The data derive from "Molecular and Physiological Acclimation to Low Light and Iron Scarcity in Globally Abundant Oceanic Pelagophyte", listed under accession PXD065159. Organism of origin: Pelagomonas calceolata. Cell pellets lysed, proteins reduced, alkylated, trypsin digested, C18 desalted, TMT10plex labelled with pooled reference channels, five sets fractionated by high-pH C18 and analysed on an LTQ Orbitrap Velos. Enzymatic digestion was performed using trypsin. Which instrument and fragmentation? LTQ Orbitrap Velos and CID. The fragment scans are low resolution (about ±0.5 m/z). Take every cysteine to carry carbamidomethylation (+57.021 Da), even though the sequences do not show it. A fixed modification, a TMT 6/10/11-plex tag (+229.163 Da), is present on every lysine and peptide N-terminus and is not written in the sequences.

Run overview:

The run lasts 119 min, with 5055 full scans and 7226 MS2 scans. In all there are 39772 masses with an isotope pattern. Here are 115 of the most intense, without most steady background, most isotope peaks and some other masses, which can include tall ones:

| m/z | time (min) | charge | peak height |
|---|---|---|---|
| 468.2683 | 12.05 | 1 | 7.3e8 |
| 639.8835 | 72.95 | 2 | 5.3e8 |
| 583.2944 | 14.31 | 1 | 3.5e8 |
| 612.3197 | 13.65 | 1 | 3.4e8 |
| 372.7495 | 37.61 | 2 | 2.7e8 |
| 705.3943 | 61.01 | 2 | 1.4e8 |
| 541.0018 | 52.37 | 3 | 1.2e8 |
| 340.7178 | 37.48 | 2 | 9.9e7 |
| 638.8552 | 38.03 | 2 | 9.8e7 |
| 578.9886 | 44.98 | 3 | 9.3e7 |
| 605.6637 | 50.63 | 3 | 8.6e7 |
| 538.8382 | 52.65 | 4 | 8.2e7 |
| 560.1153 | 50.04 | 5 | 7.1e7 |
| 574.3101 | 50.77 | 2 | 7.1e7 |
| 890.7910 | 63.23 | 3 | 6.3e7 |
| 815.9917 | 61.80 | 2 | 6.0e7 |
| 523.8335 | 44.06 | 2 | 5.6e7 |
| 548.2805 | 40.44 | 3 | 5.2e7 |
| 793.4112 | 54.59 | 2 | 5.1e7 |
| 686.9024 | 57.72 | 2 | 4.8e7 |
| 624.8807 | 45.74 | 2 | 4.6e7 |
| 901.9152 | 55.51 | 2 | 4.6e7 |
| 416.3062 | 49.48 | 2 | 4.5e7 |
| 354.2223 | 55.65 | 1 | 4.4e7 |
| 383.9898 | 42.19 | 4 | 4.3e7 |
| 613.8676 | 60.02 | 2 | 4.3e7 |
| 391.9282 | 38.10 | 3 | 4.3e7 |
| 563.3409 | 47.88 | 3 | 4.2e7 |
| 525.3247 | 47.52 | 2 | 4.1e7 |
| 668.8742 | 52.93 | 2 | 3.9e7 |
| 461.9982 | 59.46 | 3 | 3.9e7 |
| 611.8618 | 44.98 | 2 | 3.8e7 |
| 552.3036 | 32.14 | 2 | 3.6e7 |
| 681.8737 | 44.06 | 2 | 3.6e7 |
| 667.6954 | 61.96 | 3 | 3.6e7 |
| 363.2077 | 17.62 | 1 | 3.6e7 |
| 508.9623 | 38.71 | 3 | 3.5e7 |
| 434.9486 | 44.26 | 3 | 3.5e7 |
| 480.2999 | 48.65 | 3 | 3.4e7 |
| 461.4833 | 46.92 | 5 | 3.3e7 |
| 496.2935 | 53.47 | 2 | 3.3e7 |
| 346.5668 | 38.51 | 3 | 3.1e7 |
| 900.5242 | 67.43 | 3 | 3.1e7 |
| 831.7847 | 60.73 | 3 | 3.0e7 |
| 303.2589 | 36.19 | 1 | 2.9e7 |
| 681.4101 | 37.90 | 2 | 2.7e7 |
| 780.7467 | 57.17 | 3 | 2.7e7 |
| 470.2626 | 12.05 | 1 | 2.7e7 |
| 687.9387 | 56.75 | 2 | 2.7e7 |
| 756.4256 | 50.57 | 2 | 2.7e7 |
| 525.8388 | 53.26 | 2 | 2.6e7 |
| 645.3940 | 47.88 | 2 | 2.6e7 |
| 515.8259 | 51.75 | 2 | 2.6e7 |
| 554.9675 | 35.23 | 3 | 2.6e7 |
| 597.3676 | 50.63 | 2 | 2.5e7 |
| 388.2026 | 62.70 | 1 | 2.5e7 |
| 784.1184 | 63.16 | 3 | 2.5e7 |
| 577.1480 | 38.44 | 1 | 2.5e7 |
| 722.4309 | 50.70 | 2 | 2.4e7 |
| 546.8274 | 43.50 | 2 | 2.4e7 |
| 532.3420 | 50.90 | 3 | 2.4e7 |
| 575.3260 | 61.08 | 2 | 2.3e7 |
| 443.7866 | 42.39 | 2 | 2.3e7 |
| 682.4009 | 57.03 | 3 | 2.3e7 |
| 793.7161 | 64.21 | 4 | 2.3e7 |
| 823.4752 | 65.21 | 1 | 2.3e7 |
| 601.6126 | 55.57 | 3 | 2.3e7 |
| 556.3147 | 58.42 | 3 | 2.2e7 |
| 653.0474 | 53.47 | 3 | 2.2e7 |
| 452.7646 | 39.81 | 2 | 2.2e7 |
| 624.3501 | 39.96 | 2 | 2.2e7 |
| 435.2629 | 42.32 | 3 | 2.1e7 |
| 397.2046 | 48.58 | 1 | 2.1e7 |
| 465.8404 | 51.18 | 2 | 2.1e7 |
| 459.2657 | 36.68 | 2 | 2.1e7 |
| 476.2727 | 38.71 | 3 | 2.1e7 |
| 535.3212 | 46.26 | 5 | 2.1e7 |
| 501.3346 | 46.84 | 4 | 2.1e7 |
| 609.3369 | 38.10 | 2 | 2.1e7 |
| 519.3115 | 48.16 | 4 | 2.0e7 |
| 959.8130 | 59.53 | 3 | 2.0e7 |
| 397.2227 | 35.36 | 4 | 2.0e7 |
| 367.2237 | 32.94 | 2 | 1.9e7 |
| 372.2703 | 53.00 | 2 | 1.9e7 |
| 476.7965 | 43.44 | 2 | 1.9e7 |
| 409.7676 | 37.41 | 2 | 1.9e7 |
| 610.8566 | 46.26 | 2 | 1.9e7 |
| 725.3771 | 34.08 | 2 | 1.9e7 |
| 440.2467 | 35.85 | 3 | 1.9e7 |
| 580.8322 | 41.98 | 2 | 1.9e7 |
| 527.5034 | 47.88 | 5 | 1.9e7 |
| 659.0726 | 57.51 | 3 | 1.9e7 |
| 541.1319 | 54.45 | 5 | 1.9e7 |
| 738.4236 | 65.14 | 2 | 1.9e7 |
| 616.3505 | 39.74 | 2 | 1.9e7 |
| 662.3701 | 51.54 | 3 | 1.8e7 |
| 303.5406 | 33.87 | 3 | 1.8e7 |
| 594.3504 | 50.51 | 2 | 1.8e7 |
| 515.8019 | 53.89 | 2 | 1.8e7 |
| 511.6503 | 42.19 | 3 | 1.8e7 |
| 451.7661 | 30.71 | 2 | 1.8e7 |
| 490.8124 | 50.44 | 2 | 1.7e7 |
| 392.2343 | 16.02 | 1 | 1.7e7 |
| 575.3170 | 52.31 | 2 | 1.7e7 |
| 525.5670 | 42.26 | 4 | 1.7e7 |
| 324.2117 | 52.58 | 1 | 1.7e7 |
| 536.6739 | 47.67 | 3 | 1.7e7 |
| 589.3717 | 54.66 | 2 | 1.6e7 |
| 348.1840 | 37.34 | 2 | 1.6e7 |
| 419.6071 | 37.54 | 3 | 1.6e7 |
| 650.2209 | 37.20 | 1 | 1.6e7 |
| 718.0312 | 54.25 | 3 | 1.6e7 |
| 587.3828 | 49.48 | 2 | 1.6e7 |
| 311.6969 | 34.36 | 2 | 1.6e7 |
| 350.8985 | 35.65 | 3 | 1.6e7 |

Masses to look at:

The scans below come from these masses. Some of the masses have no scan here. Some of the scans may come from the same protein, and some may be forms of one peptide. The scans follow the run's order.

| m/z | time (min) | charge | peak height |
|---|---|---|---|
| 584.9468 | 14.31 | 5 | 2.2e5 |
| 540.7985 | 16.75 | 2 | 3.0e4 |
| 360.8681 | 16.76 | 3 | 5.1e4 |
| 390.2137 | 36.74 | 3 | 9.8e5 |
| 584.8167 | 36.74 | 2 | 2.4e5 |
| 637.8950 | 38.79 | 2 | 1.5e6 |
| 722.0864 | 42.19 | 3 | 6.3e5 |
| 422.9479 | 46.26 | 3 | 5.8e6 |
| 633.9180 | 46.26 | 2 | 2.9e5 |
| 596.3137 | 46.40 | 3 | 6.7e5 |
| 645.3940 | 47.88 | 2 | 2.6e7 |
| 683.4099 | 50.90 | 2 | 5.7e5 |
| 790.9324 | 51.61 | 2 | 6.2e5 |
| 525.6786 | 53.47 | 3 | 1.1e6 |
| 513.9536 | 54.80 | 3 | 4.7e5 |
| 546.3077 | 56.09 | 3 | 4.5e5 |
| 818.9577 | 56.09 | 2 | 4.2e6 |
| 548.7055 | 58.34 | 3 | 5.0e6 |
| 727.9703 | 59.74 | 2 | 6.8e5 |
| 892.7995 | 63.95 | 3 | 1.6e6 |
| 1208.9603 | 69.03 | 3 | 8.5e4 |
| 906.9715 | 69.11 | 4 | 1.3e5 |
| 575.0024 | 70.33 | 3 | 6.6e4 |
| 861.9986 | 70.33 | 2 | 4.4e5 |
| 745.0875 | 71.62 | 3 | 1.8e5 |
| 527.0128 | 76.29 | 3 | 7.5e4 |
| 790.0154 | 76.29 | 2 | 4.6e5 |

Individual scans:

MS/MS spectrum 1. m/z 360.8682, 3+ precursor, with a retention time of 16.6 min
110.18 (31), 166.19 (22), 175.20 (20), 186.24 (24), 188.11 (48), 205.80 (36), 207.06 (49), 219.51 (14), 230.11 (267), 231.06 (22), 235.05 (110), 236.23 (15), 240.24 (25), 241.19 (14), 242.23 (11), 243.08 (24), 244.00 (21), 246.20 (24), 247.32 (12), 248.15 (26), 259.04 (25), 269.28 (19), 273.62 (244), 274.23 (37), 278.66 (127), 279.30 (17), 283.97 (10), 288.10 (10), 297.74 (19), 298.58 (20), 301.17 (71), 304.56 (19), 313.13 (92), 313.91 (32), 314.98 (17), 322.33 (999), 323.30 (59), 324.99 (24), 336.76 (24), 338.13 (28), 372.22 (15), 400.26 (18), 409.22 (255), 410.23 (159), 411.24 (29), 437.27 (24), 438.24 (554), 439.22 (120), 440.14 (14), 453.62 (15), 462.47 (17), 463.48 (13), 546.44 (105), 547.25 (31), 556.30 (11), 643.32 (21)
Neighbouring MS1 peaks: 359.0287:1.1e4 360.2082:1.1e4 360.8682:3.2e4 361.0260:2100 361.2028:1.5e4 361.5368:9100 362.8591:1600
Annotated peaks: 175.20 y1+ +R | 338.13 y2+ +Y | 409.22 y3+ +A | 546.44 y4+ +H | 273.62 y4++ | 643.32 y5+ +P | 322.33 y5++ | 301.17 b1+ +A | 438.24 b2+ +H | 336.76 b4++ +PH | 110.18 H immonium | 439.22 b2+ 13C | 547.25 y4+ 13C
Candidates, best first:
  AHPHAYR, 99%
From: Translation elongation factor EF1B beta/delta subunit guanine nucleotide exchange domain-containing protein (PECAL_2P08750, A0A8J2SCE2)

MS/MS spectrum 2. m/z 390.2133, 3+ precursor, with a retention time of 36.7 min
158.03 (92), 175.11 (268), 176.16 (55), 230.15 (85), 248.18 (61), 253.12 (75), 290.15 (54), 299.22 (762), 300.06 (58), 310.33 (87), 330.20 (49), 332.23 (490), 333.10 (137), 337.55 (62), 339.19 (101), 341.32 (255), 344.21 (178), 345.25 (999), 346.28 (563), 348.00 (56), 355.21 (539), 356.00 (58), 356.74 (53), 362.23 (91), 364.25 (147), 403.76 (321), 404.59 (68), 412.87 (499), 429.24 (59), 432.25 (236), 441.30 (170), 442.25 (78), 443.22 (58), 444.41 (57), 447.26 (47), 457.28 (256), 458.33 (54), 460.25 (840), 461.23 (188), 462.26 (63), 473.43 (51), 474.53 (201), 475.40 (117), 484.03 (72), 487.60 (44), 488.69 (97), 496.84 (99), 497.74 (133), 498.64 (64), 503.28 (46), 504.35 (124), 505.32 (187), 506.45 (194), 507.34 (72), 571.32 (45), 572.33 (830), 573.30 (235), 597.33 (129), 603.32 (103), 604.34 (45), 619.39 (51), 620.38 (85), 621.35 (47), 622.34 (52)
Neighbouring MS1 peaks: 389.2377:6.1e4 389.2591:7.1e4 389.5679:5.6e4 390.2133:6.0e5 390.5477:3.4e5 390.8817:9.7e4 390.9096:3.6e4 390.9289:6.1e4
Annotated peaks: 175.11 y1+ +R | 345.25 y3+ +GL | 460.25 y4+ +D | 597.33 y5+ +H | 299.22 y5++ | 356.74 y6++ +D | 344.21 b1+ +N | 457.28 b2+ +L | 572.33 b3+ +D | 355.21 b4++ +H | 412.87 b5++ +D | 441.30 b6++ +G | 497.74 b7++ +L | 403.76 b5-H2O++ | 432.25 b6-H2O++ | 458.33 b2+ 13C | 461.23 y4+ 13C | 573.30 b3+ 13C
Candidates, best first:
  NLDHDGLR, 99%
From: CobW C-terminal domain-containing protein (PECAL_1P26510, A0A8J2WUK8)

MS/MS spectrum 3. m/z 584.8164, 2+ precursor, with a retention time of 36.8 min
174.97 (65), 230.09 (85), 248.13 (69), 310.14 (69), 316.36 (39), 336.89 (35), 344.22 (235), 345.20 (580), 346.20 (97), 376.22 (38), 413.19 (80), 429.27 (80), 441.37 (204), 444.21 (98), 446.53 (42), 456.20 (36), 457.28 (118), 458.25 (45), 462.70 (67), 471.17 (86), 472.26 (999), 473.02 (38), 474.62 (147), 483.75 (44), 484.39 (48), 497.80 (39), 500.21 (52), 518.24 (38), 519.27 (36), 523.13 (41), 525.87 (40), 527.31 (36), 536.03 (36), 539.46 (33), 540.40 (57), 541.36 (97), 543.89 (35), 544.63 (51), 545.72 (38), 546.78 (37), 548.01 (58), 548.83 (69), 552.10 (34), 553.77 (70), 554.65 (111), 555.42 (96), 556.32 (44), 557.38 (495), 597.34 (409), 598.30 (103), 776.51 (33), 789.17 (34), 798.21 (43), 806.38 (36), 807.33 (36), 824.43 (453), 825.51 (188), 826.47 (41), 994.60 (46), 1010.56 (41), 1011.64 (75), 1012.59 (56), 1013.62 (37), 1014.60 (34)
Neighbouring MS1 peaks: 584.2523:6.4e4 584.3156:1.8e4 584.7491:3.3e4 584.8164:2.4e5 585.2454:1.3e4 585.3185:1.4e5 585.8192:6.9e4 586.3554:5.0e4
The same neutral mass as scan 2, at another charge and at about the same time. Recurring here: scan 2's b1+, b2+, b6++, y3+ and y5+.
Annotated peaks: 345.20 y3+ +GLR | 597.34 y5+ +HD | 344.22 b1+ +N | 457.28 b2+ +L | 824.43 b5+ +DHD | 441.37 b6++ +G | 994.60 b7+ +L | 806.38 b5-H2O+ | 429.27 a2+ | 413.19 y7++ or b5++ | 458.25 b2+ 13C | 598.30 y5+ 13C
Candidates, best first:
  NLDHDGLR, 95%
From: CobW C-terminal domain-containing protein (PECAL_1P26510, A0A8J2WUK8)

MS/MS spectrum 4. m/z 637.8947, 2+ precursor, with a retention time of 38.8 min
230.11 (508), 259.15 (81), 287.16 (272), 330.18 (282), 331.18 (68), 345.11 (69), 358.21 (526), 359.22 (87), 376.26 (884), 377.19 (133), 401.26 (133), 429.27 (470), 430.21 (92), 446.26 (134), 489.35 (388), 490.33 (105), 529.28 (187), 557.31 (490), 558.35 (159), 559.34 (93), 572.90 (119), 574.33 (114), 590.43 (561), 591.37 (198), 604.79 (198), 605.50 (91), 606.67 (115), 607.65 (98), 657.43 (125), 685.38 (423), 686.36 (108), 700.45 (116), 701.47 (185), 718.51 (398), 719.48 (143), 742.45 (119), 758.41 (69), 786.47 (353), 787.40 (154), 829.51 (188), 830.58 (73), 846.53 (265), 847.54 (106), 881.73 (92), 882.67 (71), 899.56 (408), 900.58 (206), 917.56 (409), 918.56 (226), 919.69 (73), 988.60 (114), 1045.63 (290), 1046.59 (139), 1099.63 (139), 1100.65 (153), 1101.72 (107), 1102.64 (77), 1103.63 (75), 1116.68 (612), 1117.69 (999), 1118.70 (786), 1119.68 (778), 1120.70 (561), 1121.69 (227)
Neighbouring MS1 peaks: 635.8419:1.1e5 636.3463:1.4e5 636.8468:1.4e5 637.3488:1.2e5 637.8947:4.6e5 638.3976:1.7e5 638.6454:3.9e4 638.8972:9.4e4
Annotated peaks: 376.26 y1+ +K | 489.35 y2+ +L | 590.43 y3+ +T | 718.51 y4+ +Q | 846.53 y5+ +Q | 917.56 y6+ +A | 988.60 y7+ +A | 287.16 b1+ +G | 358.21 b2+ +A | 429.27 b3+ +A | 557.31 b4+ +Q | 685.38 b5+ +Q | 786.47 b6+ +T | 899.56 b7+ +L | 700.45 y4-H2O+ | 701.47 y4-NH3+ | 829.51 y5-NH3+ | 259.15 a1+ | 330.18 a2+ | 401.26 a3+ | 657.43 a5+ | 758.41 a6+ | 377.19 y1+ 13C | 430.21 b3+ 13C | 490.33 y2+ 13C | 558.35 b4+ 13C | 591.37 y3+ 13C | 686.36 b5+ 13C | 719.48 y4+ 13C | 787.40 b6+ 13C | 830.58 y5-NH3+ 13C | 847.54 y5+ 13C | 918.56 y6+ 13C
Candidates, best first:
  GAAQQTLK, 99%
From: Charged multivesicular body protein 5 (PCAL00307_LOCUS22503, A0A7S4EE62)

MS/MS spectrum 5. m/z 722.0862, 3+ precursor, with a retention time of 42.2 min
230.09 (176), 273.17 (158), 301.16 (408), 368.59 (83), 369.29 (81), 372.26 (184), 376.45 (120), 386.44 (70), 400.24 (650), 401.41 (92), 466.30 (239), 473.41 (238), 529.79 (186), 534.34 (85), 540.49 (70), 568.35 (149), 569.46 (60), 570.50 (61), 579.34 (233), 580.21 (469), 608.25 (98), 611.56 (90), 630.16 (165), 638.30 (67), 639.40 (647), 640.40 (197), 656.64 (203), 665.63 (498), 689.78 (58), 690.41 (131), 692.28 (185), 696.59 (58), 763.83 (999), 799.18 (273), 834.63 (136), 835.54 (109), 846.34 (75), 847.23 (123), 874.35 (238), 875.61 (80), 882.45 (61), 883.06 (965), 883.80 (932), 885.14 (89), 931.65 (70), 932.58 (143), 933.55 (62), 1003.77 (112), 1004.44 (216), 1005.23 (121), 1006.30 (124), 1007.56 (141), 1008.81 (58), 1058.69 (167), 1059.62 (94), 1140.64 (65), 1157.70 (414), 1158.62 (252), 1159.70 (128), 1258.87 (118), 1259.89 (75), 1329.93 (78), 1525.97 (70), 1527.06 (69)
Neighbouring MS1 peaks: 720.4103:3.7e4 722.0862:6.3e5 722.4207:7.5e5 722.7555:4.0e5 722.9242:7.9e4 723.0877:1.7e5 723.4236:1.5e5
Annotated peaks: 473.41 y2+ +PK | 931.65 y6+ | 466.30 y6++ | 1157.70 y8+ +PE | 579.34 y8++ | 630.16 y9++ +T | 665.63 y10++ +A | 1525.97 y12+ +PV | 763.83 y12++ | 799.18 y13++ +A | 834.63 y14++ +A | 883.06 y15++ +P | 932.58 y16++ +V | 301.16 b1+ +A | 400.24 b2+ +V | 568.35 b4+ +PA | 639.40 b5+ +A | 1007.56 b9+ | 846.34 b15++ | 1140.64 y8-NH3+ | 570.50 y8-H2O++ | 608.25 b11-H2O++ | 273.17 a1+ | 372.26 a2+ | 401.41 b2+ 13C | 569.46 b4+ 13C | 640.40 b5+ 13C | 1158.62 y8+ 13C | 1527.06 y12+ 13C
Candidates, best first:
  AVPAAPVATPESQSRPK, 99%
From: Uncharacterized protein (PECAL_3P22240, A0A8J2SQ75)

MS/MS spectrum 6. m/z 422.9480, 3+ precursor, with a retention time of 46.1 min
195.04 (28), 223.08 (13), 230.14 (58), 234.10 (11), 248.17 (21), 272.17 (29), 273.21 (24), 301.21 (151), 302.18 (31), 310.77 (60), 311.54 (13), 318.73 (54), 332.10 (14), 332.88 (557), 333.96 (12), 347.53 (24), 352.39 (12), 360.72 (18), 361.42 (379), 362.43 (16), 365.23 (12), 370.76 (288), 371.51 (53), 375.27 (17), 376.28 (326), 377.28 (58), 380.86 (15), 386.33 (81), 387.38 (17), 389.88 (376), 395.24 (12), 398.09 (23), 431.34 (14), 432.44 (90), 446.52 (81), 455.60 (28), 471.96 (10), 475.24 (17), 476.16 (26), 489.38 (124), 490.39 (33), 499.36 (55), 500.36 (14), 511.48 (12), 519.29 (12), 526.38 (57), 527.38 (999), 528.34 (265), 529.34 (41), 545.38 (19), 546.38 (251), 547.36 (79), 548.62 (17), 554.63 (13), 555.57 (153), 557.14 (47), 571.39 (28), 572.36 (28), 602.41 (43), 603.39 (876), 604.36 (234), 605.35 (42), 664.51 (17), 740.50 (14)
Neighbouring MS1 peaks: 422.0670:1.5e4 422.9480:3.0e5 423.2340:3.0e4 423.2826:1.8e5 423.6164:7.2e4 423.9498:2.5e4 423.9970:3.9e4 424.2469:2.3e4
Annotated peaks: 376.28 y1+ +K | 489.38 y2+ +L | 546.38 y3+ +G | 603.39 y4+ +G | 370.76 y5++ +H | 301.21 b1+ +A | 527.38 b3+ +LI | 332.88 b4++ +H | 361.42 b5++ +G | 389.88 b6++ +G | 446.52 b7++ +L | 386.33 a2+ | 499.36 a3+ | 377.28 y1+ 13C | 490.39 y2+ 13C | 547.36 y3+ 13C | 604.36 y4+ 13C
Candidates, best first:
  ALIHGGLK, 99%
From: 40S ribosomal protein S12 (PECAL_4P03370, A0A8J2SJQ7)

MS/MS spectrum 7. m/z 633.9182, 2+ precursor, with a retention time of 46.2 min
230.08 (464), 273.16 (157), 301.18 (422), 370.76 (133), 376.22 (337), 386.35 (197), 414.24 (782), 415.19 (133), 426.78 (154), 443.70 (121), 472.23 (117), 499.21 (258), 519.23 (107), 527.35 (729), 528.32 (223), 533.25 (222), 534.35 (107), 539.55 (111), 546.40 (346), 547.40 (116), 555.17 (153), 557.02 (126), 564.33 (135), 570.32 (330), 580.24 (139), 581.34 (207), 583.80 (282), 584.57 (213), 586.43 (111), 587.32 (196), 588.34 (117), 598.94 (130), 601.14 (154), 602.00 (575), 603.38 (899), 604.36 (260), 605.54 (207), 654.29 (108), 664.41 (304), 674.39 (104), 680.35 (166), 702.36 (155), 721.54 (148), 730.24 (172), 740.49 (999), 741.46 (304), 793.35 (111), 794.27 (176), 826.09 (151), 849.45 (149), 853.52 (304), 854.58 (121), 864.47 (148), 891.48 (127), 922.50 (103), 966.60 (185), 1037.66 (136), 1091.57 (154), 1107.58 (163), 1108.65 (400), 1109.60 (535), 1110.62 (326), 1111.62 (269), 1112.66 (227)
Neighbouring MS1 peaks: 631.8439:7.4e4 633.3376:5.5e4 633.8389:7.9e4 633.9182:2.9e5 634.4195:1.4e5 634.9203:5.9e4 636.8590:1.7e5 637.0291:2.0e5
The same neutral mass as scan 6, in a different charge state and at about the same time. The peaks in common include scan 6's b1+, b3+, y1+, y3+, y4+ and y5++.
Annotated peaks: 376.22 y1+ +K | 546.40 y3+ +GL | 603.38 y4+ +G | 740.49 y5+ +H | 370.76 y5++ | 853.52 y6+ +I | 966.60 y7+ +L | 301.18 b1+ +A | 414.24 b2+ +L | 527.35 b3+ +I | 664.41 b4+ +H | 721.54 b5+ +G | 891.48 b7+ +GL | 273.16 a1+ | 386.35 a2+ | 415.19 b2+ 13C | 547.40 y3+ 13C | 604.36 y4+ 13C | 741.46 y5+ 13C | 854.58 y6+ 13C
Candidates, best first:
  ALIHGGLK, 99%
From: 40S ribosomal protein S12 (PECAL_4P03370, A0A8J2SJQ7)

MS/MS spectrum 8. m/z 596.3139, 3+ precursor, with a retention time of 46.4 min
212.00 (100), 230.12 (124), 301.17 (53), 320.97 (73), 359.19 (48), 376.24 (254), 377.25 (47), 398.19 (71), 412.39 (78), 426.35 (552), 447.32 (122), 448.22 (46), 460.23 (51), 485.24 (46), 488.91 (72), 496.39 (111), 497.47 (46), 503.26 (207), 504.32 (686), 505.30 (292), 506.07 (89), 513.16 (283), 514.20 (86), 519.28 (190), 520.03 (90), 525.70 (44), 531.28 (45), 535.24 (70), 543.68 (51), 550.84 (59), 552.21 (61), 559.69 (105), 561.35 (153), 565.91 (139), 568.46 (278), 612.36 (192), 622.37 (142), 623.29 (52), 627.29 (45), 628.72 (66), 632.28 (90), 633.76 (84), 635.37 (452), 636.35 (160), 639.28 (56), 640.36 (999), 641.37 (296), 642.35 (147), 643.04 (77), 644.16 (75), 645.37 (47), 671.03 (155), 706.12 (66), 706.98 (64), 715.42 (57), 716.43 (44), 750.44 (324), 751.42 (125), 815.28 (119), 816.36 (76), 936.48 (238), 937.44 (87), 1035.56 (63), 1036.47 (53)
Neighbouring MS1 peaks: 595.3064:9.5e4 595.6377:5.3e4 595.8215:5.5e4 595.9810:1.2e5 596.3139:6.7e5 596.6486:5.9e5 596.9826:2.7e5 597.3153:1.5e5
Annotated peaks: 376.24 y1+ +K | 447.32 y2+ +A | 504.32 y3+ +G | 635.37 y4+ +M | 750.44 y5+ +D | 936.48 y6+ +W | 525.70 y7++ +N | 643.04 y9++ +HP | 496.39 y11+++ +TT | 301.17 b1+ +A | 503.26 b3+ +TT | 640.36 b4+ +H | 426.35 b6++ +PN | 519.28 b7++ +W | 671.03 b10++ +DMG | 485.24 b3-H2O+ | 622.37 b4-H2O+ | 612.36 a4+ | 377.25 y1+ 13C | 448.22 y2+ 13C | 505.30 y3+ 13C | 623.29 b4-H2O+ 13C | 636.35 y4+ 13C | 641.37 b4+ 13C | 751.42 y5+ 13C | 937.44 y6+ 13C
Candidates, best first:
  ATTHPNWDMGAK, 99%
From: 1-deoxy-D-xylulose 5-phosphate reductoisomerase, apicoplastic (PECAL_2P03710, A0A8J2SA06)

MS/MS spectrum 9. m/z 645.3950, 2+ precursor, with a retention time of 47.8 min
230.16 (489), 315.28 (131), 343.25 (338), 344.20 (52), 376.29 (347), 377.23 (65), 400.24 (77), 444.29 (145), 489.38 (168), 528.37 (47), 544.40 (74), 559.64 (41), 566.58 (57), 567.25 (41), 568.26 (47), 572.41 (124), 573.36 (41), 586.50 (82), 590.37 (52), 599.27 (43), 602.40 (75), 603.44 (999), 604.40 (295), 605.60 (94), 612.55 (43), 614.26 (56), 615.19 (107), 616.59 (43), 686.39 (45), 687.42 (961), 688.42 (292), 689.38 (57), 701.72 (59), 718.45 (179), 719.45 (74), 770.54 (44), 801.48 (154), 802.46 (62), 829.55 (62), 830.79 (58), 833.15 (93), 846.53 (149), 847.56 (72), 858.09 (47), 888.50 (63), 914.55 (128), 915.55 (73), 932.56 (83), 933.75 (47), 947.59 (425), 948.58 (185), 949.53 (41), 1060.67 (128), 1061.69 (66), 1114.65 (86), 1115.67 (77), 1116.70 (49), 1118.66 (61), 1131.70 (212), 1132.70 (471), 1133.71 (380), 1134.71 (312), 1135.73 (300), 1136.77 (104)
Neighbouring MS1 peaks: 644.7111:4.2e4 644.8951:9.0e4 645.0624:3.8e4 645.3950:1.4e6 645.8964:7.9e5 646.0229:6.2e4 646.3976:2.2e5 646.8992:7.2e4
Annotated peaks: 376.29 y1+ +K | 489.38 y2+ +L | 603.44 y3+ +N | 718.45 y4+ +D | 846.53 y5+ +Q | 947.59 y6+ +T | 343.25 b1+ +L | 444.29 b2+ +T | 572.41 b3+ +Q | 687.42 b4+ +D | 801.48 b5+ +N | 914.55 b6+ +L | 586.50 y3-NH3+ | 829.55 y5-NH3+ | 315.28 a1+ | 544.40 a3+ | 377.23 y1+ 13C | 573.36 b3+ 13C | 604.40 y3+ 13C | 688.42 b4+ 13C | 719.45 y4+ 13C | 802.46 b5+ 13C | 847.56 y5+ 13C | 915.55 b6+ 13C | 948.58 y6+ 13C
Candidates, best first:
  LTQDNLK, 99%
From: Sugar phosphate transporter domain-containing protein (PCAL00307_LOCUS2844, A0A7S4E311)

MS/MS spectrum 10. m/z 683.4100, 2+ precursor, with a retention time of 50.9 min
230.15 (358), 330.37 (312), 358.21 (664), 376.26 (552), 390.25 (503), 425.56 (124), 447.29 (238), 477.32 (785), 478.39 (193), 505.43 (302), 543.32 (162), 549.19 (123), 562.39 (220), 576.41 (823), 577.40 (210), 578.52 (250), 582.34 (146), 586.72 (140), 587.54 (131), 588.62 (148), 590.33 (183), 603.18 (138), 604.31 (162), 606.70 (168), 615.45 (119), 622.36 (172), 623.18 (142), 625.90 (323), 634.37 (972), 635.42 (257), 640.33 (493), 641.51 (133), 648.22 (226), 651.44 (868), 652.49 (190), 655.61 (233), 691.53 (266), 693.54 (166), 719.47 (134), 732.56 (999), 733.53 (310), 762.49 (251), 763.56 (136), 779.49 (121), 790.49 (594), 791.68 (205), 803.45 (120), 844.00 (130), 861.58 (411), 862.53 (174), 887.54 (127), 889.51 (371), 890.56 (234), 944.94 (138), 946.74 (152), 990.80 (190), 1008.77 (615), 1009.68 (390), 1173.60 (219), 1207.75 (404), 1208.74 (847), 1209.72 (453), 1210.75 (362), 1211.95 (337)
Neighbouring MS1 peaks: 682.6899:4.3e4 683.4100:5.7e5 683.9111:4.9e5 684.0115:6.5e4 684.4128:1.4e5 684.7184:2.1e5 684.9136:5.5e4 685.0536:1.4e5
Annotated peaks: 376.26 y1+ +K | 576.41 y3+ +VT | 732.56 y5+ +GV | 861.58 y6+ +E | 1008.77 y7+ +F | 358.21 b1+ +Q | 505.43 b2+ +F | 634.37 b3+ +E | 691.53 b4+ +G | 790.49 b5+ +V | 889.51 b6+ +V | 330.37 a1+ | 762.49 a5+ | 477.32 y2+ or a2+ | 577.40 y3+ 13C | 635.42 b3+ 13C | 733.53 y5+ 13C | 791.68 b5+ 13C | 862.53 y6+ 13C | 890.56 b6+ 13C | 1009.68 y7+ 13C
Candidates, best first:
  QFEGVVTK, 99%
From: Signal recognition particle 54 kDa protein (PECAL_4P14360, A0A8J2WZ09)

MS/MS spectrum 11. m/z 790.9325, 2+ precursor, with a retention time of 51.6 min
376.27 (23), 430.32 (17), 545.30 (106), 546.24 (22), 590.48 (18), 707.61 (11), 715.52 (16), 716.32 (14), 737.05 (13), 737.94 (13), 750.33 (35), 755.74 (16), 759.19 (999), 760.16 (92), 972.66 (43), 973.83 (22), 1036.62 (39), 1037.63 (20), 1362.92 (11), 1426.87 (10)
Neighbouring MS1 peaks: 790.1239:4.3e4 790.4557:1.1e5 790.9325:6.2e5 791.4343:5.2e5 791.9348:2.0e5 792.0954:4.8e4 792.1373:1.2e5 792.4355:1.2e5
Annotated peaks: 376.27 y1+ +K | 590.48 y3+ +TL | 1036.62 y7+ | 430.32 b2+ +AE | 545.30 b3+ +D | 715.52 b5+ +GL | 546.24 b3+ 13C | 1037.63 y7+ 13C
Candidates, best first:
  AEDGLM(+15.99)ETLK, 90%
From: Sugar phosphate transporter domain-containing protein (PCAL00307_LOCUS2844, A0A7S4E311)

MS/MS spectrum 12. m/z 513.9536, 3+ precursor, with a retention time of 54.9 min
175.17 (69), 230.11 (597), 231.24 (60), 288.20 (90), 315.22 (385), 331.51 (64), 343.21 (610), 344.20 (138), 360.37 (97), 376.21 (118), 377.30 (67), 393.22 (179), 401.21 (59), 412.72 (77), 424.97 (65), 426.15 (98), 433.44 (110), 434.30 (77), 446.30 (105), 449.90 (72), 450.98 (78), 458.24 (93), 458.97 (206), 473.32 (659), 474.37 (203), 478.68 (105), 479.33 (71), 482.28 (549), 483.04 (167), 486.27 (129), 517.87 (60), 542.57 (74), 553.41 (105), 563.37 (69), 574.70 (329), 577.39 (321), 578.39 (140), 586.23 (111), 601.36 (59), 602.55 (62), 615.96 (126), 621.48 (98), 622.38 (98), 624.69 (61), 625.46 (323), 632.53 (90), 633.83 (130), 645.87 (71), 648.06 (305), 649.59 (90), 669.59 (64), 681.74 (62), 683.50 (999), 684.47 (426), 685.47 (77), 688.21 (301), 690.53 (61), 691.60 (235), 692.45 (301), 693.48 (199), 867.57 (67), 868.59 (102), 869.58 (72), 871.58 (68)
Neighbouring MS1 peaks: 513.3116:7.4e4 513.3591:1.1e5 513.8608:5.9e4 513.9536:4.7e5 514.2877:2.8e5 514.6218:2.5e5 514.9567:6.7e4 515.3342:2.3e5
Annotated peaks: 175.17 y1+ +R | 577.39 y5+ | 692.45 y6+ +D | 563.37 b3+ +YLG | 360.37 b4++ +R | 424.97 b5++ +E | 482.28 b6++ +D | 648.06 b9++ +ALF | 683.50 b10++ +A | 376.21 y3-NH3+ | 473.32 b6-H2O++ | 393.22 y3+ or b1+ | 574.70 y10++ or b8++ | 578.39 y5+ 13C
Candidates, best first:
  YLGREDALFAR, 99%
From: Uncharacterized protein (PECAL_5P05200, A0A8J2X0M2)

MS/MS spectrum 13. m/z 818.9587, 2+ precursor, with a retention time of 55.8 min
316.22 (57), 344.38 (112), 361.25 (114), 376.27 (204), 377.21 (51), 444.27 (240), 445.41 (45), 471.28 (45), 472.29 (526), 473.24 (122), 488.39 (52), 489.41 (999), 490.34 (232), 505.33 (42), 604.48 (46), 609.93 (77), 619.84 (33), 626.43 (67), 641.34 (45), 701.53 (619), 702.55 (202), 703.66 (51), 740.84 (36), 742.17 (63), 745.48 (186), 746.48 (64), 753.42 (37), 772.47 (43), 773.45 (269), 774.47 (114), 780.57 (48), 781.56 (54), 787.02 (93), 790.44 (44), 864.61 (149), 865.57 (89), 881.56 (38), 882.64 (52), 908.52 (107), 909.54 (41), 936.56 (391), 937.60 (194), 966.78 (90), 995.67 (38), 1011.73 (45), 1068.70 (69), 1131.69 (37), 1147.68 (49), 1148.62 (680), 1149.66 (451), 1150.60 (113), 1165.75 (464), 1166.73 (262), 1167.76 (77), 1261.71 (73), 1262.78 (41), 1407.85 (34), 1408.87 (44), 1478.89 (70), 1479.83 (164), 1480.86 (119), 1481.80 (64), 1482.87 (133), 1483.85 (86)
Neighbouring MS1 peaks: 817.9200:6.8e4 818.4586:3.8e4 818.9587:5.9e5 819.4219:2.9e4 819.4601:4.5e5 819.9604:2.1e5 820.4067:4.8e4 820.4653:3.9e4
Annotated peaks: 376.27 y1+ +K | 489.41 y2+ +I | 604.48 y3+ +D | 701.53 y4+ +P | 864.61 y5+ +Y | 1011.73 y6+ +F | 1068.70 y7+ +G | 1165.75 y8+ +P | 344.38 b2+ +GG | 472.29 b3+ +Q | 626.43 b5+ +PG | 773.45 b6+ +F | 936.56 b7+ +Y | 1148.62 b9+ +PD | 1261.71 b10+ +I | 1147.68 y8-H2O+ | 1131.69 b9-NH3+ | 316.22 a2+ | 444.27 a3+ | 745.48 a6+ | 908.52 a7+ | 377.21 y1+ 13C | 473.24 b3+ 13C | 490.34 y2+ 13C | 702.55 y4+ 13C | 774.47 b6+ 13C | 865.57 y5+ 13C | 937.60 b7+ 13C | 1149.66 b9+ 13C | 1166.73 y8+ 13C | 1262.78 b10+ 13C
Candidates, best first:
  GGQPGFYPDIK, 99%
From: Uncharacterized protein (PECAL_1P26910, A0A8J2SCU0)

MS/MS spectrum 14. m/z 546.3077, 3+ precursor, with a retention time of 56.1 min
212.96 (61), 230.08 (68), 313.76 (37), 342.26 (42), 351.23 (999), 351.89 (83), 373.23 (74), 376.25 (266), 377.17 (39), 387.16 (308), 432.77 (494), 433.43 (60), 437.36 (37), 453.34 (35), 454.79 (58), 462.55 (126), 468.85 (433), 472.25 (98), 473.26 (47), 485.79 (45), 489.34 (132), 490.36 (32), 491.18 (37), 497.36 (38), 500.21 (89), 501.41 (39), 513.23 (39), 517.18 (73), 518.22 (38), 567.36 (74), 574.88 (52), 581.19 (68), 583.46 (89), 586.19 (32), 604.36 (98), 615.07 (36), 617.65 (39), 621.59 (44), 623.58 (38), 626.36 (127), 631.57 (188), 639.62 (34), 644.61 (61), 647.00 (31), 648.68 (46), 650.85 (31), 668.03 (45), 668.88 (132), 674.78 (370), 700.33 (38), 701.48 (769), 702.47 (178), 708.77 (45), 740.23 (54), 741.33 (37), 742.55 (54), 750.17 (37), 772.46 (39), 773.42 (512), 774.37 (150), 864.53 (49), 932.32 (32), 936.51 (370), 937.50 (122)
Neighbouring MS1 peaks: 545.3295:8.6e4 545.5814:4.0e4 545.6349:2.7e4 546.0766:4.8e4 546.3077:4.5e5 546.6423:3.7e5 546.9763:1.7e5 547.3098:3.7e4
Same neutral mass as scan 13, at another charge and at about the same time. Recurring here: that scan's b5+, b6+, b7+, y1+, y2+, y3+, y4+ and y5+.
Annotated peaks: 376.25 y1+ +K | 489.34 y2+ +I | 604.36 y3+ +D | 701.48 y4+ +P | 351.23 y4++ | 864.53 y5+ +Y | 432.77 y5++ | 583.46 y8++ +PGF | 472.25 b3+ +GGQ | 626.36 b5+ +PG | 313.76 b5++ | 773.42 b6+ +F | 387.16 b6++ | 936.51 b7+ +Y | 468.85 b7++ | 631.57 b10++ +PDI | 377.17 y1+ 13C | 490.36 y2+ 13C | 702.47 y4+ 13C | 774.37 b6+ 13C | 937.50 b7+ 13C
Candidates, best first:
  GGQPGFYPDIK, 99%
From: Uncharacterized protein (PECAL_1P26910, A0A8J2SCU0)

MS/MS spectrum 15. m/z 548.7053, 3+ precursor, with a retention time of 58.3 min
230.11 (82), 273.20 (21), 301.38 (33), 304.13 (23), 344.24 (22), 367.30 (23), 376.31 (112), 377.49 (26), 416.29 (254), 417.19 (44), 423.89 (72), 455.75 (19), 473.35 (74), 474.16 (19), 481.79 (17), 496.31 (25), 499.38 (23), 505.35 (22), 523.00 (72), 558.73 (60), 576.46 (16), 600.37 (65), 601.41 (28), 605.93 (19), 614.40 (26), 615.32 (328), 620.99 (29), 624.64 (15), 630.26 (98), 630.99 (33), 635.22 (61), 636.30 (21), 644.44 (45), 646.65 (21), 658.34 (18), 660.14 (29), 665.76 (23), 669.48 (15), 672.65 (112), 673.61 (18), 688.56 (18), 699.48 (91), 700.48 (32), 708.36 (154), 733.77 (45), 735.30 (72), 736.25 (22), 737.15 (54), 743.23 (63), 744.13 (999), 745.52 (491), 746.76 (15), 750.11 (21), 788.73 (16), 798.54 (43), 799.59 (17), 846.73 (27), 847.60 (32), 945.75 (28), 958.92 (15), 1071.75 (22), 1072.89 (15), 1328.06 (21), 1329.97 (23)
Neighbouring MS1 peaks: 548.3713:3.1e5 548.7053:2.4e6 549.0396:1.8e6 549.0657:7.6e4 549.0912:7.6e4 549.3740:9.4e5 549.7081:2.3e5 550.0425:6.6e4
Annotated peaks: 376.31 y1+ +K | 846.73 y3+ +LK | 423.89 y3++ | 945.75 y4+ +V | 473.35 y4++ | 523.00 y5++ +V | 615.32 y7++ +LA | 672.65 y8++ +D | 416.29 b2+ +AD | 600.37 b4+ +LA | 699.48 b5+ +V | 798.54 b6+ +V | 635.22 b8++ +LK | 273.20 a1+ | 377.49 y1+ 13C | 417.19 b2+ 13C | 601.41 b4+ 13C | 700.48 b5+ 13C | 799.59 b6+ 13C
Candidates, best first:
  ADLAVVLKK, 99%
From: CobW C-terminal domain-containing protein (PECAL_1P26510, A0A8J2WUK8)

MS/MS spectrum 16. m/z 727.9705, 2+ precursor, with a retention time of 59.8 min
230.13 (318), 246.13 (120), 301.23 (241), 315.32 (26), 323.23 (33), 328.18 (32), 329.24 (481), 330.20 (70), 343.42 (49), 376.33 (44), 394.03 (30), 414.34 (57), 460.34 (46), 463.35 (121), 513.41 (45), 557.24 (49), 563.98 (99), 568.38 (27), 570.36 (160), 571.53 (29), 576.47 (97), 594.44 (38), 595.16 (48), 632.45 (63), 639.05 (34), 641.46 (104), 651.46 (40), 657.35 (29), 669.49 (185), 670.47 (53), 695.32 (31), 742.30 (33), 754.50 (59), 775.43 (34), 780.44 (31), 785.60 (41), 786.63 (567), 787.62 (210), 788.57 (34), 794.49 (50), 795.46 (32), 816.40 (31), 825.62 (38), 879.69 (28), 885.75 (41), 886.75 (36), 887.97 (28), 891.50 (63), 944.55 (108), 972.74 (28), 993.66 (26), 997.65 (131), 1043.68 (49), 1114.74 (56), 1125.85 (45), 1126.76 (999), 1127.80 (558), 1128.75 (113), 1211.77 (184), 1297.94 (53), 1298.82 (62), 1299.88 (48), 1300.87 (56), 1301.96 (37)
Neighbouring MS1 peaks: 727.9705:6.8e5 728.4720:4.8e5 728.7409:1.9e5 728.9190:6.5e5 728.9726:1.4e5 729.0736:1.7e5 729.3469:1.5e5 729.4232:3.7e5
Annotated peaks: 376.33 y1+ +K | 463.35 y2+ +S | 576.47 y3+ +L | 786.63 y5+ +PI | 885.75 y6+ +V | 972.74 y7+ +S | 1126.76 y9+ +PG | 563.98 y9++ | 329.24 b1+ +V | 570.36 b4+ +PGS | 669.49 b5+ +V | 879.69 b7+ +PI | 651.46 b5-H2O+ | 301.23 a1+ | 641.46 a5+ | 571.53 b4+ 13C | 670.47 b5+ 13C | 787.62 y5+ 13C | 1127.80 y9+ 13C
Candidates, best first:
  VPGSVPILSK, 99%
From: Uncharacterized protein (PECAL_1P26910, A0A8J2SCU0)

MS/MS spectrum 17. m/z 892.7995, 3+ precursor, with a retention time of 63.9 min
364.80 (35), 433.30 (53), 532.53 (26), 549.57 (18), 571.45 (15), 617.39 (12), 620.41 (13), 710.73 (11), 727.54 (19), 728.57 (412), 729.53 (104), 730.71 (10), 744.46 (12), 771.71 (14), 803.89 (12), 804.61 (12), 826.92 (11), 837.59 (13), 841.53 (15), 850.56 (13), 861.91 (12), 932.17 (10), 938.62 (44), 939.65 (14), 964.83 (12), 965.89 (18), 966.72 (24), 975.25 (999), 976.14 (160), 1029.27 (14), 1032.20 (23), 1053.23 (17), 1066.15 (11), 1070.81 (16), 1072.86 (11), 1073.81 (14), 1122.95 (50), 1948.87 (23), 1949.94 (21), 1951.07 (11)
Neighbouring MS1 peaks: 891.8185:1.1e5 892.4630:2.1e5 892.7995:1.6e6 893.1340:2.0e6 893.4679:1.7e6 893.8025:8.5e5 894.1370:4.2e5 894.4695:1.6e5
Annotated peaks: 433.30 y2+ +GK | 532.53 y3+ +V | 728.57 y5+ +PV | 364.80 y5++ | 1948.87 b15+ | 975.25 b15++ | 1122.95 b18++ +PVV | 729.53 y5+ 13C | 1949.94 b15+ 13C
Candidates, best first:
  GYVAGCTPQEQWDNIPVVGK, 90%
From: Uncharacterized protein (PECAL_1P26910, A0A8J2SCU0)

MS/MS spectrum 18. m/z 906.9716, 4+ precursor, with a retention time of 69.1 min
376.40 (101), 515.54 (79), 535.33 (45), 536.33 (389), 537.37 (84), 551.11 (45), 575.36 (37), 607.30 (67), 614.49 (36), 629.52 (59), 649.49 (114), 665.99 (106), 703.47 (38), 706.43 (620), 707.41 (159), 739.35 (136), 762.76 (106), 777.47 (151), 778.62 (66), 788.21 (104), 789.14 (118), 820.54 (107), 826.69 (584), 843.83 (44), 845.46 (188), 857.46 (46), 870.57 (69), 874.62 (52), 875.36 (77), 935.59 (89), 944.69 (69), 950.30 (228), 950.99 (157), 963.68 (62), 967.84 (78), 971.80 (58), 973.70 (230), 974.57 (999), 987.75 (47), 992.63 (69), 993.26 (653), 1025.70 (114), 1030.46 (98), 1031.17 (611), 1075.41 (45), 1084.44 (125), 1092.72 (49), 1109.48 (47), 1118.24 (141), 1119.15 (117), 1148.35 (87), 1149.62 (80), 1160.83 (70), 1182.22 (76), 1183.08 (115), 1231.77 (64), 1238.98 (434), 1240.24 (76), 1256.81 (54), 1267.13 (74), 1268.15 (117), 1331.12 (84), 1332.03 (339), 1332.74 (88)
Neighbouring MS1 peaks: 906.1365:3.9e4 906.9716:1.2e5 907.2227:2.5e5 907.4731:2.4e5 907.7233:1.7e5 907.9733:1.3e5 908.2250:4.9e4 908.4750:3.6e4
Annotated peaks: 376.40 y1+ +K | 536.33 y2+ +C | 649.49 y3+ +L | 706.43 y4+ +G | 777.47 y5+ +A | 963.68 y6+ +W | 1092.72 y7+ +E | 1149.62 y8+ +G | 575.36 y8++ | 874.62 y11++ +KQL | 967.84 y13++ +EG | 1148.35 y16++ +M(+15.99)VD | 875.36 b6+ | 1231.77 b10+ | 665.99 b11++ +V | 739.35 b12++ +M(+15.99) | 789.14 b13++ +V | 1118.24 b17++ | 1182.22 b18++ +Q | 1238.98 b19++ +L | 1267.13 b20++ +G | 1332.03 b21++ +E | 857.46 b6-H2O+ | 537.37 y2+ 13C | 707.41 y4+ 13C | 778.62 y5+ 13C
Candidates, best first:
  ALCDEGGVSLVM(+15.99)VDEGKQLGEWAGLCK, 99%
From: 40S ribosomal protein S12 (PECAL_4P03370, A0A8J2SJQ7)

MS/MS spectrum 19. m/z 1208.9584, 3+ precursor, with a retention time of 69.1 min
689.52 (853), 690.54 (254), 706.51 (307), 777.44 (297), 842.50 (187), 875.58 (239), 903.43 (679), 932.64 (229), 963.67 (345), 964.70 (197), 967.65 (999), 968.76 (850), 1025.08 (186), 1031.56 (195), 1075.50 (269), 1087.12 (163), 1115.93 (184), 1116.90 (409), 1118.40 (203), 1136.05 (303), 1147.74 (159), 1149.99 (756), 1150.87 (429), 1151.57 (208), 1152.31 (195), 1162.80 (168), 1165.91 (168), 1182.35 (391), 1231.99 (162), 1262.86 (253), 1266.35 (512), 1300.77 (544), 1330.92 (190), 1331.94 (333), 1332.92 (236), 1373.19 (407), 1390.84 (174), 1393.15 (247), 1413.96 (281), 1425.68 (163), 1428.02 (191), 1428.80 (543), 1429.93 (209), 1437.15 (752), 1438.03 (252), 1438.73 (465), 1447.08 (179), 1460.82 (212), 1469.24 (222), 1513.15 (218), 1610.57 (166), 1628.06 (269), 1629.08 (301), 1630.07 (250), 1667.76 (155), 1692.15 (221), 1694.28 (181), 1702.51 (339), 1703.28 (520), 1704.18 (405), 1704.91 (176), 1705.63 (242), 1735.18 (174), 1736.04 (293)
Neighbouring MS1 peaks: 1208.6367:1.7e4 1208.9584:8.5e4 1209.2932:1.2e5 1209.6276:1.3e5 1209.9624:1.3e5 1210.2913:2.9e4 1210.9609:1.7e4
Same neutral mass as scan 18, at another charge and at about the same time. Recurring here: scan 18's b17++, b18++, b21++, y4+, y5+, y6+, y8+ and y13++.
Annotated peaks: 706.51 y4+ | 777.44 y5+ +A | 963.67 y6+ +W | 1149.99 y8+ +GE | 1262.86 y9+ +L | 1390.84 y10+ +Q | 903.43 y12++ +GK | 967.65 y13++ +E | 1025.08 y14++ +D | 1469.24 y23++ | 689.52 b4+ | 875.58 b6+ +EG | 932.64 b7+ +G | 1031.56 b8+ +V | 1330.92 b11+ +SLV | 1118.40 b17++ | 1182.35 b18++ +Q | 1331.94 b21++ +LGE | 690.54 b4+ 13C | 964.70 y6+ 13C | 1150.87 y8+ 13C
Candidates, best first:
  ALCDEGGVSLVM(+15.99)VDEGKQLGEWAGLCK, 99%
From: 40S ribosomal protein S12 (PECAL_4P03370, A0A8J2SJQ7)

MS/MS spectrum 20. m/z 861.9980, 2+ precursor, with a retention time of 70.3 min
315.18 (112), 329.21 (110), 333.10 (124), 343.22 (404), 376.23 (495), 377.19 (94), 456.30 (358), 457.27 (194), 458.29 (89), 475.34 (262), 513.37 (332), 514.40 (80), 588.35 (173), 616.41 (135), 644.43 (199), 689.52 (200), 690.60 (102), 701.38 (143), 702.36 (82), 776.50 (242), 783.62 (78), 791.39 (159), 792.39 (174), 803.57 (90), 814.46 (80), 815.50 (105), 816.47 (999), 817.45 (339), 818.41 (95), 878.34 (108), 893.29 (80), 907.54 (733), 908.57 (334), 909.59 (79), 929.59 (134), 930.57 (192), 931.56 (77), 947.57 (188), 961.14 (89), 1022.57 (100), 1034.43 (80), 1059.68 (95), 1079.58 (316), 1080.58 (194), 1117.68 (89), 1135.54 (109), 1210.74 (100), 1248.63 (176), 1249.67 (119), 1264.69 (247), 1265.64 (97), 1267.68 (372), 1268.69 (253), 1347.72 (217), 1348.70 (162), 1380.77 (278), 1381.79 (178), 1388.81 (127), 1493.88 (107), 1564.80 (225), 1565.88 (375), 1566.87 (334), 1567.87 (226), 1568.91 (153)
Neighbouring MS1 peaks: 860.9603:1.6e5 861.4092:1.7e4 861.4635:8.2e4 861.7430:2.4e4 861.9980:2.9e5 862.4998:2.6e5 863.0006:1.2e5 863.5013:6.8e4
Annotated peaks: 376.23 y1+ +K | 475.34 y2+ +V | 588.35 y3+ +L | 689.52 y4+ +T | 776.50 y5+ +S | 907.54 y6+ +M | 1022.57 y7+ +D | 1079.58 y8+ +G | 1210.74 y9+ +M | 1267.68 y10+ +G | 1380.77 y11+ +L | 343.22 b1+ +L | 456.30 b2+ +L | 513.37 b3+ +G | 644.43 b4+ +M | 701.38 b5+ +G | 816.47 b6+ +D | 947.57 b7+ +M | 1034.43 b8+ +S | 1135.54 b9+ +T | 1248.63 b10+ +L | 1347.72 b11+ +V | 315.18 a1+ | 616.41 a4+ | 377.19 y1+ 13C | 514.40 b3+ 13C | 690.60 y4+ 13C | 702.36 b5+ 13C | 817.45 b6+ 13C | 908.57 y6+ 13C | 1080.58 y8+ 13C | 1268.69 y10+ 13C | 1348.70 b11+ 13C | 1381.79 y11+ 13C
Candidates, best first:
  LLGMGDMSTLVK, 99%
From: Signal recognition particle 54 kDa protein (PECAL_4P14360, A0A8J2WZ09)

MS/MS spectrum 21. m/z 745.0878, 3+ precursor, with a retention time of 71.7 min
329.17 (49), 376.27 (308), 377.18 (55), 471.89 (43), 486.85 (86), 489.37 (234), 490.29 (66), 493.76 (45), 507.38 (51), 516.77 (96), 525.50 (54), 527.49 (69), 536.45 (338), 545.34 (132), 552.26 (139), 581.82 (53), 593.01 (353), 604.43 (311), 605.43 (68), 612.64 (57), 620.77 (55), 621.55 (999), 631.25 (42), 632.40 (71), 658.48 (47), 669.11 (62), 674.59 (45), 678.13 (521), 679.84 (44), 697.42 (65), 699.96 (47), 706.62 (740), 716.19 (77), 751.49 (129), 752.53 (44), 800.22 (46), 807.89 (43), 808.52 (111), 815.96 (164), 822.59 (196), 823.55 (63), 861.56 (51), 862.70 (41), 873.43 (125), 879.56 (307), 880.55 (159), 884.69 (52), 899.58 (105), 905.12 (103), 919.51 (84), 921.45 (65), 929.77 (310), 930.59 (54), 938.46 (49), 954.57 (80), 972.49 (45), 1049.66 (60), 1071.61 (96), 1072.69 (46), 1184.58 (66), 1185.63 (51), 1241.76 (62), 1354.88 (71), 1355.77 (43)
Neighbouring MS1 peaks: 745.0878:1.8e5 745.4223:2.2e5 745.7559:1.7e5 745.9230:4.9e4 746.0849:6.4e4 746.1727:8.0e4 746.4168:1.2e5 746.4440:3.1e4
Annotated peaks: 376.27 y1+ +K | 489.37 y2+ +L | 604.43 y3+ +D | 751.49 y4+ +F | 822.59 y5+ +A | 879.56 y6+ +G | 1049.66 y8+ +GI | 525.50 y8++ | 581.82 y9++ +L | 545.34 b3+ +SEV | 632.40 b4+ +S | 972.49 b7+ +PDQ | 486.85 b7++ | 1071.61 b8+ +V | 536.45 b8++ | 1184.58 b9+ +L | 593.01 b9++ | 1241.76 b10+ +G | 621.55 b10++ | 1354.88 b11+ +I | 678.13 b11++ | 706.62 b12++ +G | 873.43 b15++ +AFD | 929.77 b16++ +L | 861.56 y6-H2O+ | 954.57 b7-H2O+ | 697.42 b12-H2O++ | 516.77 y8-NH3++ or y8-H2O++ | 377.18 y1+ 13C | 490.29 y2+ 13C | 605.43 y3+ 13C | 752.53 y4+ 13C | 823.55 y5+ 13C | 880.55 y6+ 13C | 1072.69 b8+ 13C | 1185.63 b9+ 13C | 1355.77 b11+ 13C
Candidates, best first:
  SEVSPDQVLGIGAFDLK, 99%
From: CobW C-terminal domain-containing protein (PECAL_1P26510, A0A8J2WUK8)

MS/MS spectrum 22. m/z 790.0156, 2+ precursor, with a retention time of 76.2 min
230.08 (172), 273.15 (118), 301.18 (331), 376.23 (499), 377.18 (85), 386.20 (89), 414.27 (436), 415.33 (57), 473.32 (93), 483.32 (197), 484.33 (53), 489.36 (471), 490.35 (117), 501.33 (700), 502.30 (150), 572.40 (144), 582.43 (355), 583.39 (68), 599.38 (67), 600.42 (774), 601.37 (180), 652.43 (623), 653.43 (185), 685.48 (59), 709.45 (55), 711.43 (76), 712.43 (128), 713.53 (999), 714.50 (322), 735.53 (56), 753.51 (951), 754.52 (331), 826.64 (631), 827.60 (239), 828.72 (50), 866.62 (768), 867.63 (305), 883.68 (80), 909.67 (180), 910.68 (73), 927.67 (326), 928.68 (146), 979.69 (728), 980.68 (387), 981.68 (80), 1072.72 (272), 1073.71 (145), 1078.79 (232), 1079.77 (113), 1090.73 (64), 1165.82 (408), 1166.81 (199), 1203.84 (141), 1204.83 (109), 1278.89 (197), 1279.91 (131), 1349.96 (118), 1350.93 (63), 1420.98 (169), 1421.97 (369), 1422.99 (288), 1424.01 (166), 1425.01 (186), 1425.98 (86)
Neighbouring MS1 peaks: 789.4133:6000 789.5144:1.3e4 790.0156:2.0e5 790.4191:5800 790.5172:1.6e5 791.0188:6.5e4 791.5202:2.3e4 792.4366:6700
Annotated peaks: 376.23 y1+ +K | 489.36 y2+ +L | 652.43 y3+ +Y | 753.51 y4+ +T | 866.62 y5+ +L | 979.69 y6+ +L | 1078.79 y7+ +V | 1165.82 y8+ +S | 1278.89 y9+ +L | 301.18 b1+ +A | 414.27 b2+ +L | 501.33 b3+ +S | 600.42 b4+ +V | 713.53 b5+ +L | 826.64 b6+ +L | 927.67 b7+ +T | 1090.73 b8+ +Y | 1203.84 b9+ +L | 735.53 y4-H2O+ | 483.32 b3-H2O+ | 582.43 b4-H2O+ | 909.67 b7-H2O+ | 1072.72 b8-H2O+ | 273.15 a1+ | 386.20 a2+ | 473.32 a3+ | 572.40 a4+ | 685.48 a5+ | 377.18 y1+ 13C | 415.33 b2+ 13C | 490.35 y2+ 13C | 502.30 b3+ 13C | 601.37 b4+ 13C | 653.43 y3+ 13C | 714.50 b5+ 13C | 754.52 y4+ 13C | 827.60 b6+ 13C | 867.63 y5+ 13C | 910.68 b7-H2O+ 13C | 928.68 b7+ 13C | 980.68 y6+ 13C | 1073.71 b8-H2O+ 13C | 1079.77 y7+ 13C | 1166.81 y8+ 13C | 1204.83 b9+ 13C | 1279.91 y9+ 13C
Candidates, best first:
  ALSVLLTYLK, 99%
From: 40S ribosomal protein S12 (PECAL_4P03370, A0A8J2SJQ7)

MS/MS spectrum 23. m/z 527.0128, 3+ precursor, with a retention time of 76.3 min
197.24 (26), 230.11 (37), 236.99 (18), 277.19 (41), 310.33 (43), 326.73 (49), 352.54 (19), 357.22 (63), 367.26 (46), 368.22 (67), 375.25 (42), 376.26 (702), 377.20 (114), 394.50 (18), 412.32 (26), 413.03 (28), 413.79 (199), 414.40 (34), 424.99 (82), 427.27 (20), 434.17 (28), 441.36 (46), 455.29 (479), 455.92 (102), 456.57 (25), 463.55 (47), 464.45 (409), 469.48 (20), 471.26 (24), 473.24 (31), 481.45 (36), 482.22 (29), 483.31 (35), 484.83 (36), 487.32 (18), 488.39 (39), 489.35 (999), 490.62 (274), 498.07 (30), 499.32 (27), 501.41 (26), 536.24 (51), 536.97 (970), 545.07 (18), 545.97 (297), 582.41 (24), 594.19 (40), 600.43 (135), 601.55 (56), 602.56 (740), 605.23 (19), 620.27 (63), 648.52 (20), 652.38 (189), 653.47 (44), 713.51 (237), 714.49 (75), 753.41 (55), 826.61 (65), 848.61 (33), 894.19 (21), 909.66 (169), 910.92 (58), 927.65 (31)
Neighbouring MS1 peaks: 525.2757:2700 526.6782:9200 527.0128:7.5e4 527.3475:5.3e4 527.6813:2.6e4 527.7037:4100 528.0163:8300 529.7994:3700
Same neutral mass as scan 22, at another charge and at about the same time. Shared peaks include scan 22's b4+, b5+, b6+, b7+, y1+, y2+, y3+ and y4+.
Annotated peaks: 376.26 y1+ +K | 489.35 y2+ +L | 652.38 y3+ +Y | 326.73 y3++ | 753.41 y4+ +T | 490.62 y6++ +LL | 501.41 b3+ +ALS | 600.43 b4+ +V | 713.51 b5+ +L | 357.22 b5++ | 826.61 b6+ +L | 413.79 b6++ | 927.65 b7+ +T | 464.45 b7++ | 545.97 b8++ +Y | 602.56 b9++ +L | 424.99 y5-H2O++ | 483.31 b3-H2O+ | 582.41 b4-H2O+ | 909.66 b7-H2O+ | 455.29 b7-H2O++ | 536.97 b8-H2O++ | 377.20 y1+ 13C | 601.55 b4+ 13C | 653.47 y3+ 13C | 714.49 b5+ 13C
Candidates, best first:
  ALSVLLTYLK, 99%
From: 40S ribosomal protein S12 (PECAL_4P03370, A0A8J2SJQ7)

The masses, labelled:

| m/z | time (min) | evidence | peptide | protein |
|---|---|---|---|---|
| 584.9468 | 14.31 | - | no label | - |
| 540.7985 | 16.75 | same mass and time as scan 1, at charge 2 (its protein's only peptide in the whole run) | AHPHAYR | Translation elongation factor EF1B beta/delta subunit guanine nucleotide exchange domain-containing protein (A0A8J2SCE2) (rests on one peptide) |
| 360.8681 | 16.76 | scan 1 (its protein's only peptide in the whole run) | AHPHAYR | Translation elongation factor EF1B beta/delta subunit guanine nucleotide exchange domain-containing protein (A0A8J2SCE2) (rests on one peptide) |
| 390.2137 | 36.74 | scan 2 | NLDHDGLR | CobW C-terminal domain-containing protein (A0A8J2WUK8) |
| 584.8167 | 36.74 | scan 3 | NLDHDGLR | CobW C-terminal domain-containing protein (A0A8J2WUK8) |
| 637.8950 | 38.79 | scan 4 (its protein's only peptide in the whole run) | GAAQQTLK | Charged multivesicular body protein 5 (A0A7S4EE62) (rests on one peptide) |
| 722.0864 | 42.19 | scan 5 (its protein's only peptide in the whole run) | AVPAAPVATPESQSRPK | Uncharacterized protein (A0A8J2SQ75) (rests on one peptide) |
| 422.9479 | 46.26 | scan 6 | ALIHGGLK | 40S ribosomal protein S12 (A0A8J2SJQ7) |
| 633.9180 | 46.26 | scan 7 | ALIHGGLK | 40S ribosomal protein S12 (A0A8J2SJQ7) |
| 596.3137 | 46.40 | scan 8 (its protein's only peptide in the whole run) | ATTHPNWDMGAK | 1-deoxy-D-xylulose 5-phosphate reductoisomerase, apicoplastic (A0A8J2SA06) (rests on one peptide) |
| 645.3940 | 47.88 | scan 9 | LTQDNLK | Sugar phosphate transporter domain-containing protein (A0A7S4E311) |
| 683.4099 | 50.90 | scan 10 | QFEGVVTK | Signal recognition particle 54 kDa protein (A0A8J2WZ09) |
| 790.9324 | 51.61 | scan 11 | AEDGLM(+15.99)ETLK | Sugar phosphate transporter domain-containing protein (A0A7S4E311) |
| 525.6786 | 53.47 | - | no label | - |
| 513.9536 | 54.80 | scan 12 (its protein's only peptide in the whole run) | YLGREDALFAR | Uncharacterized protein (A0A8J2X0M2) (rests on one peptide) |
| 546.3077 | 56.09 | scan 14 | GGQPGFYPDIK | Uncharacterized protein (A0A8J2SCU0) |
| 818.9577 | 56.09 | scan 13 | GGQPGFYPDIK | Uncharacterized protein (A0A8J2SCU0) |
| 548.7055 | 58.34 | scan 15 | ADLAVVLKK | CobW C-terminal domain-containing protein (A0A8J2WUK8) |
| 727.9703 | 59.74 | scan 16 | VPGSVPILSK | Uncharacterized protein (A0A8J2SCU0) |
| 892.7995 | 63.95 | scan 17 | GYVAGCTPQEQWDNIPVVGK | Uncharacterized protein (A0A8J2SCU0) |
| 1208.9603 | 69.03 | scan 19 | ALCDEGGVSLVM(+15.99)VDEGKQLGEWAGLCK | 40S ribosomal protein S12 (A0A8J2SJQ7) |
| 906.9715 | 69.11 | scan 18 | ALCDEGGVSLVM(+15.99)VDEGKQLGEWAGLCK | 40S ribosomal protein S12 (A0A8J2SJQ7) |
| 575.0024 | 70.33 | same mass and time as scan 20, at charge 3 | LLGMGDMSTLVK | Signal recognition particle 54 kDa protein (A0A8J2WZ09) |
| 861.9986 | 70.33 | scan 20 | LLGMGDMSTLVK | Signal recognition particle 54 kDa protein (A0A8J2WZ09) |
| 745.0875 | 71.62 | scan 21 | SEVSPDQVLGIGAFDLK | CobW C-terminal domain-containing protein (A0A8J2WUK8) |
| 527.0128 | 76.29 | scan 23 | ALSVLLTYLK | 40S ribosomal protein S12 (A0A8J2SJQ7) |
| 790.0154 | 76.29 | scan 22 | ALSVLLTYLK | 40S ribosomal protein S12 (A0A8J2SJQ7) |

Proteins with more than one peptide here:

- Scans 2, 3, 15 and 21: 3 peptides of CobW C-terminal domain-containing protein (PECAL_1P26510, A0A8J2WUK8). These scans cover residues 91-99, 216-232 and 334-341 of its 432 residues.
- Scans 6, 7, 18, 19, 22 and 23: 3 peptides of 40S ribosomal protein S12 (PECAL_4P03370, A0A8J2SJQ7). These scans cover residues 38-45, 80-106 and 133-142 of its 149 residues.
- Scans 9 and 11: 2 peptides of Sugar phosphate transporter domain-containing protein (PCAL00307_LOCUS2844, A0A7S4E311). These scans cover residues 124-133 and 191-197 of its 433 residues.
- Scans 10 and 20: 2 peptides of Signal recognition particle 54 kDa protein (PECAL_4P14360, A0A8J2WZ09). These scans cover residues 294-305 and 421-428 of its 547 residues.
- Scans 13, 14, 16 and 17: 3 peptides of Uncharacterized protein (PECAL_1P26910, A0A8J2SCU0). These scans cover residues 281-300, 329-339 and 393-402 of its 425 residues.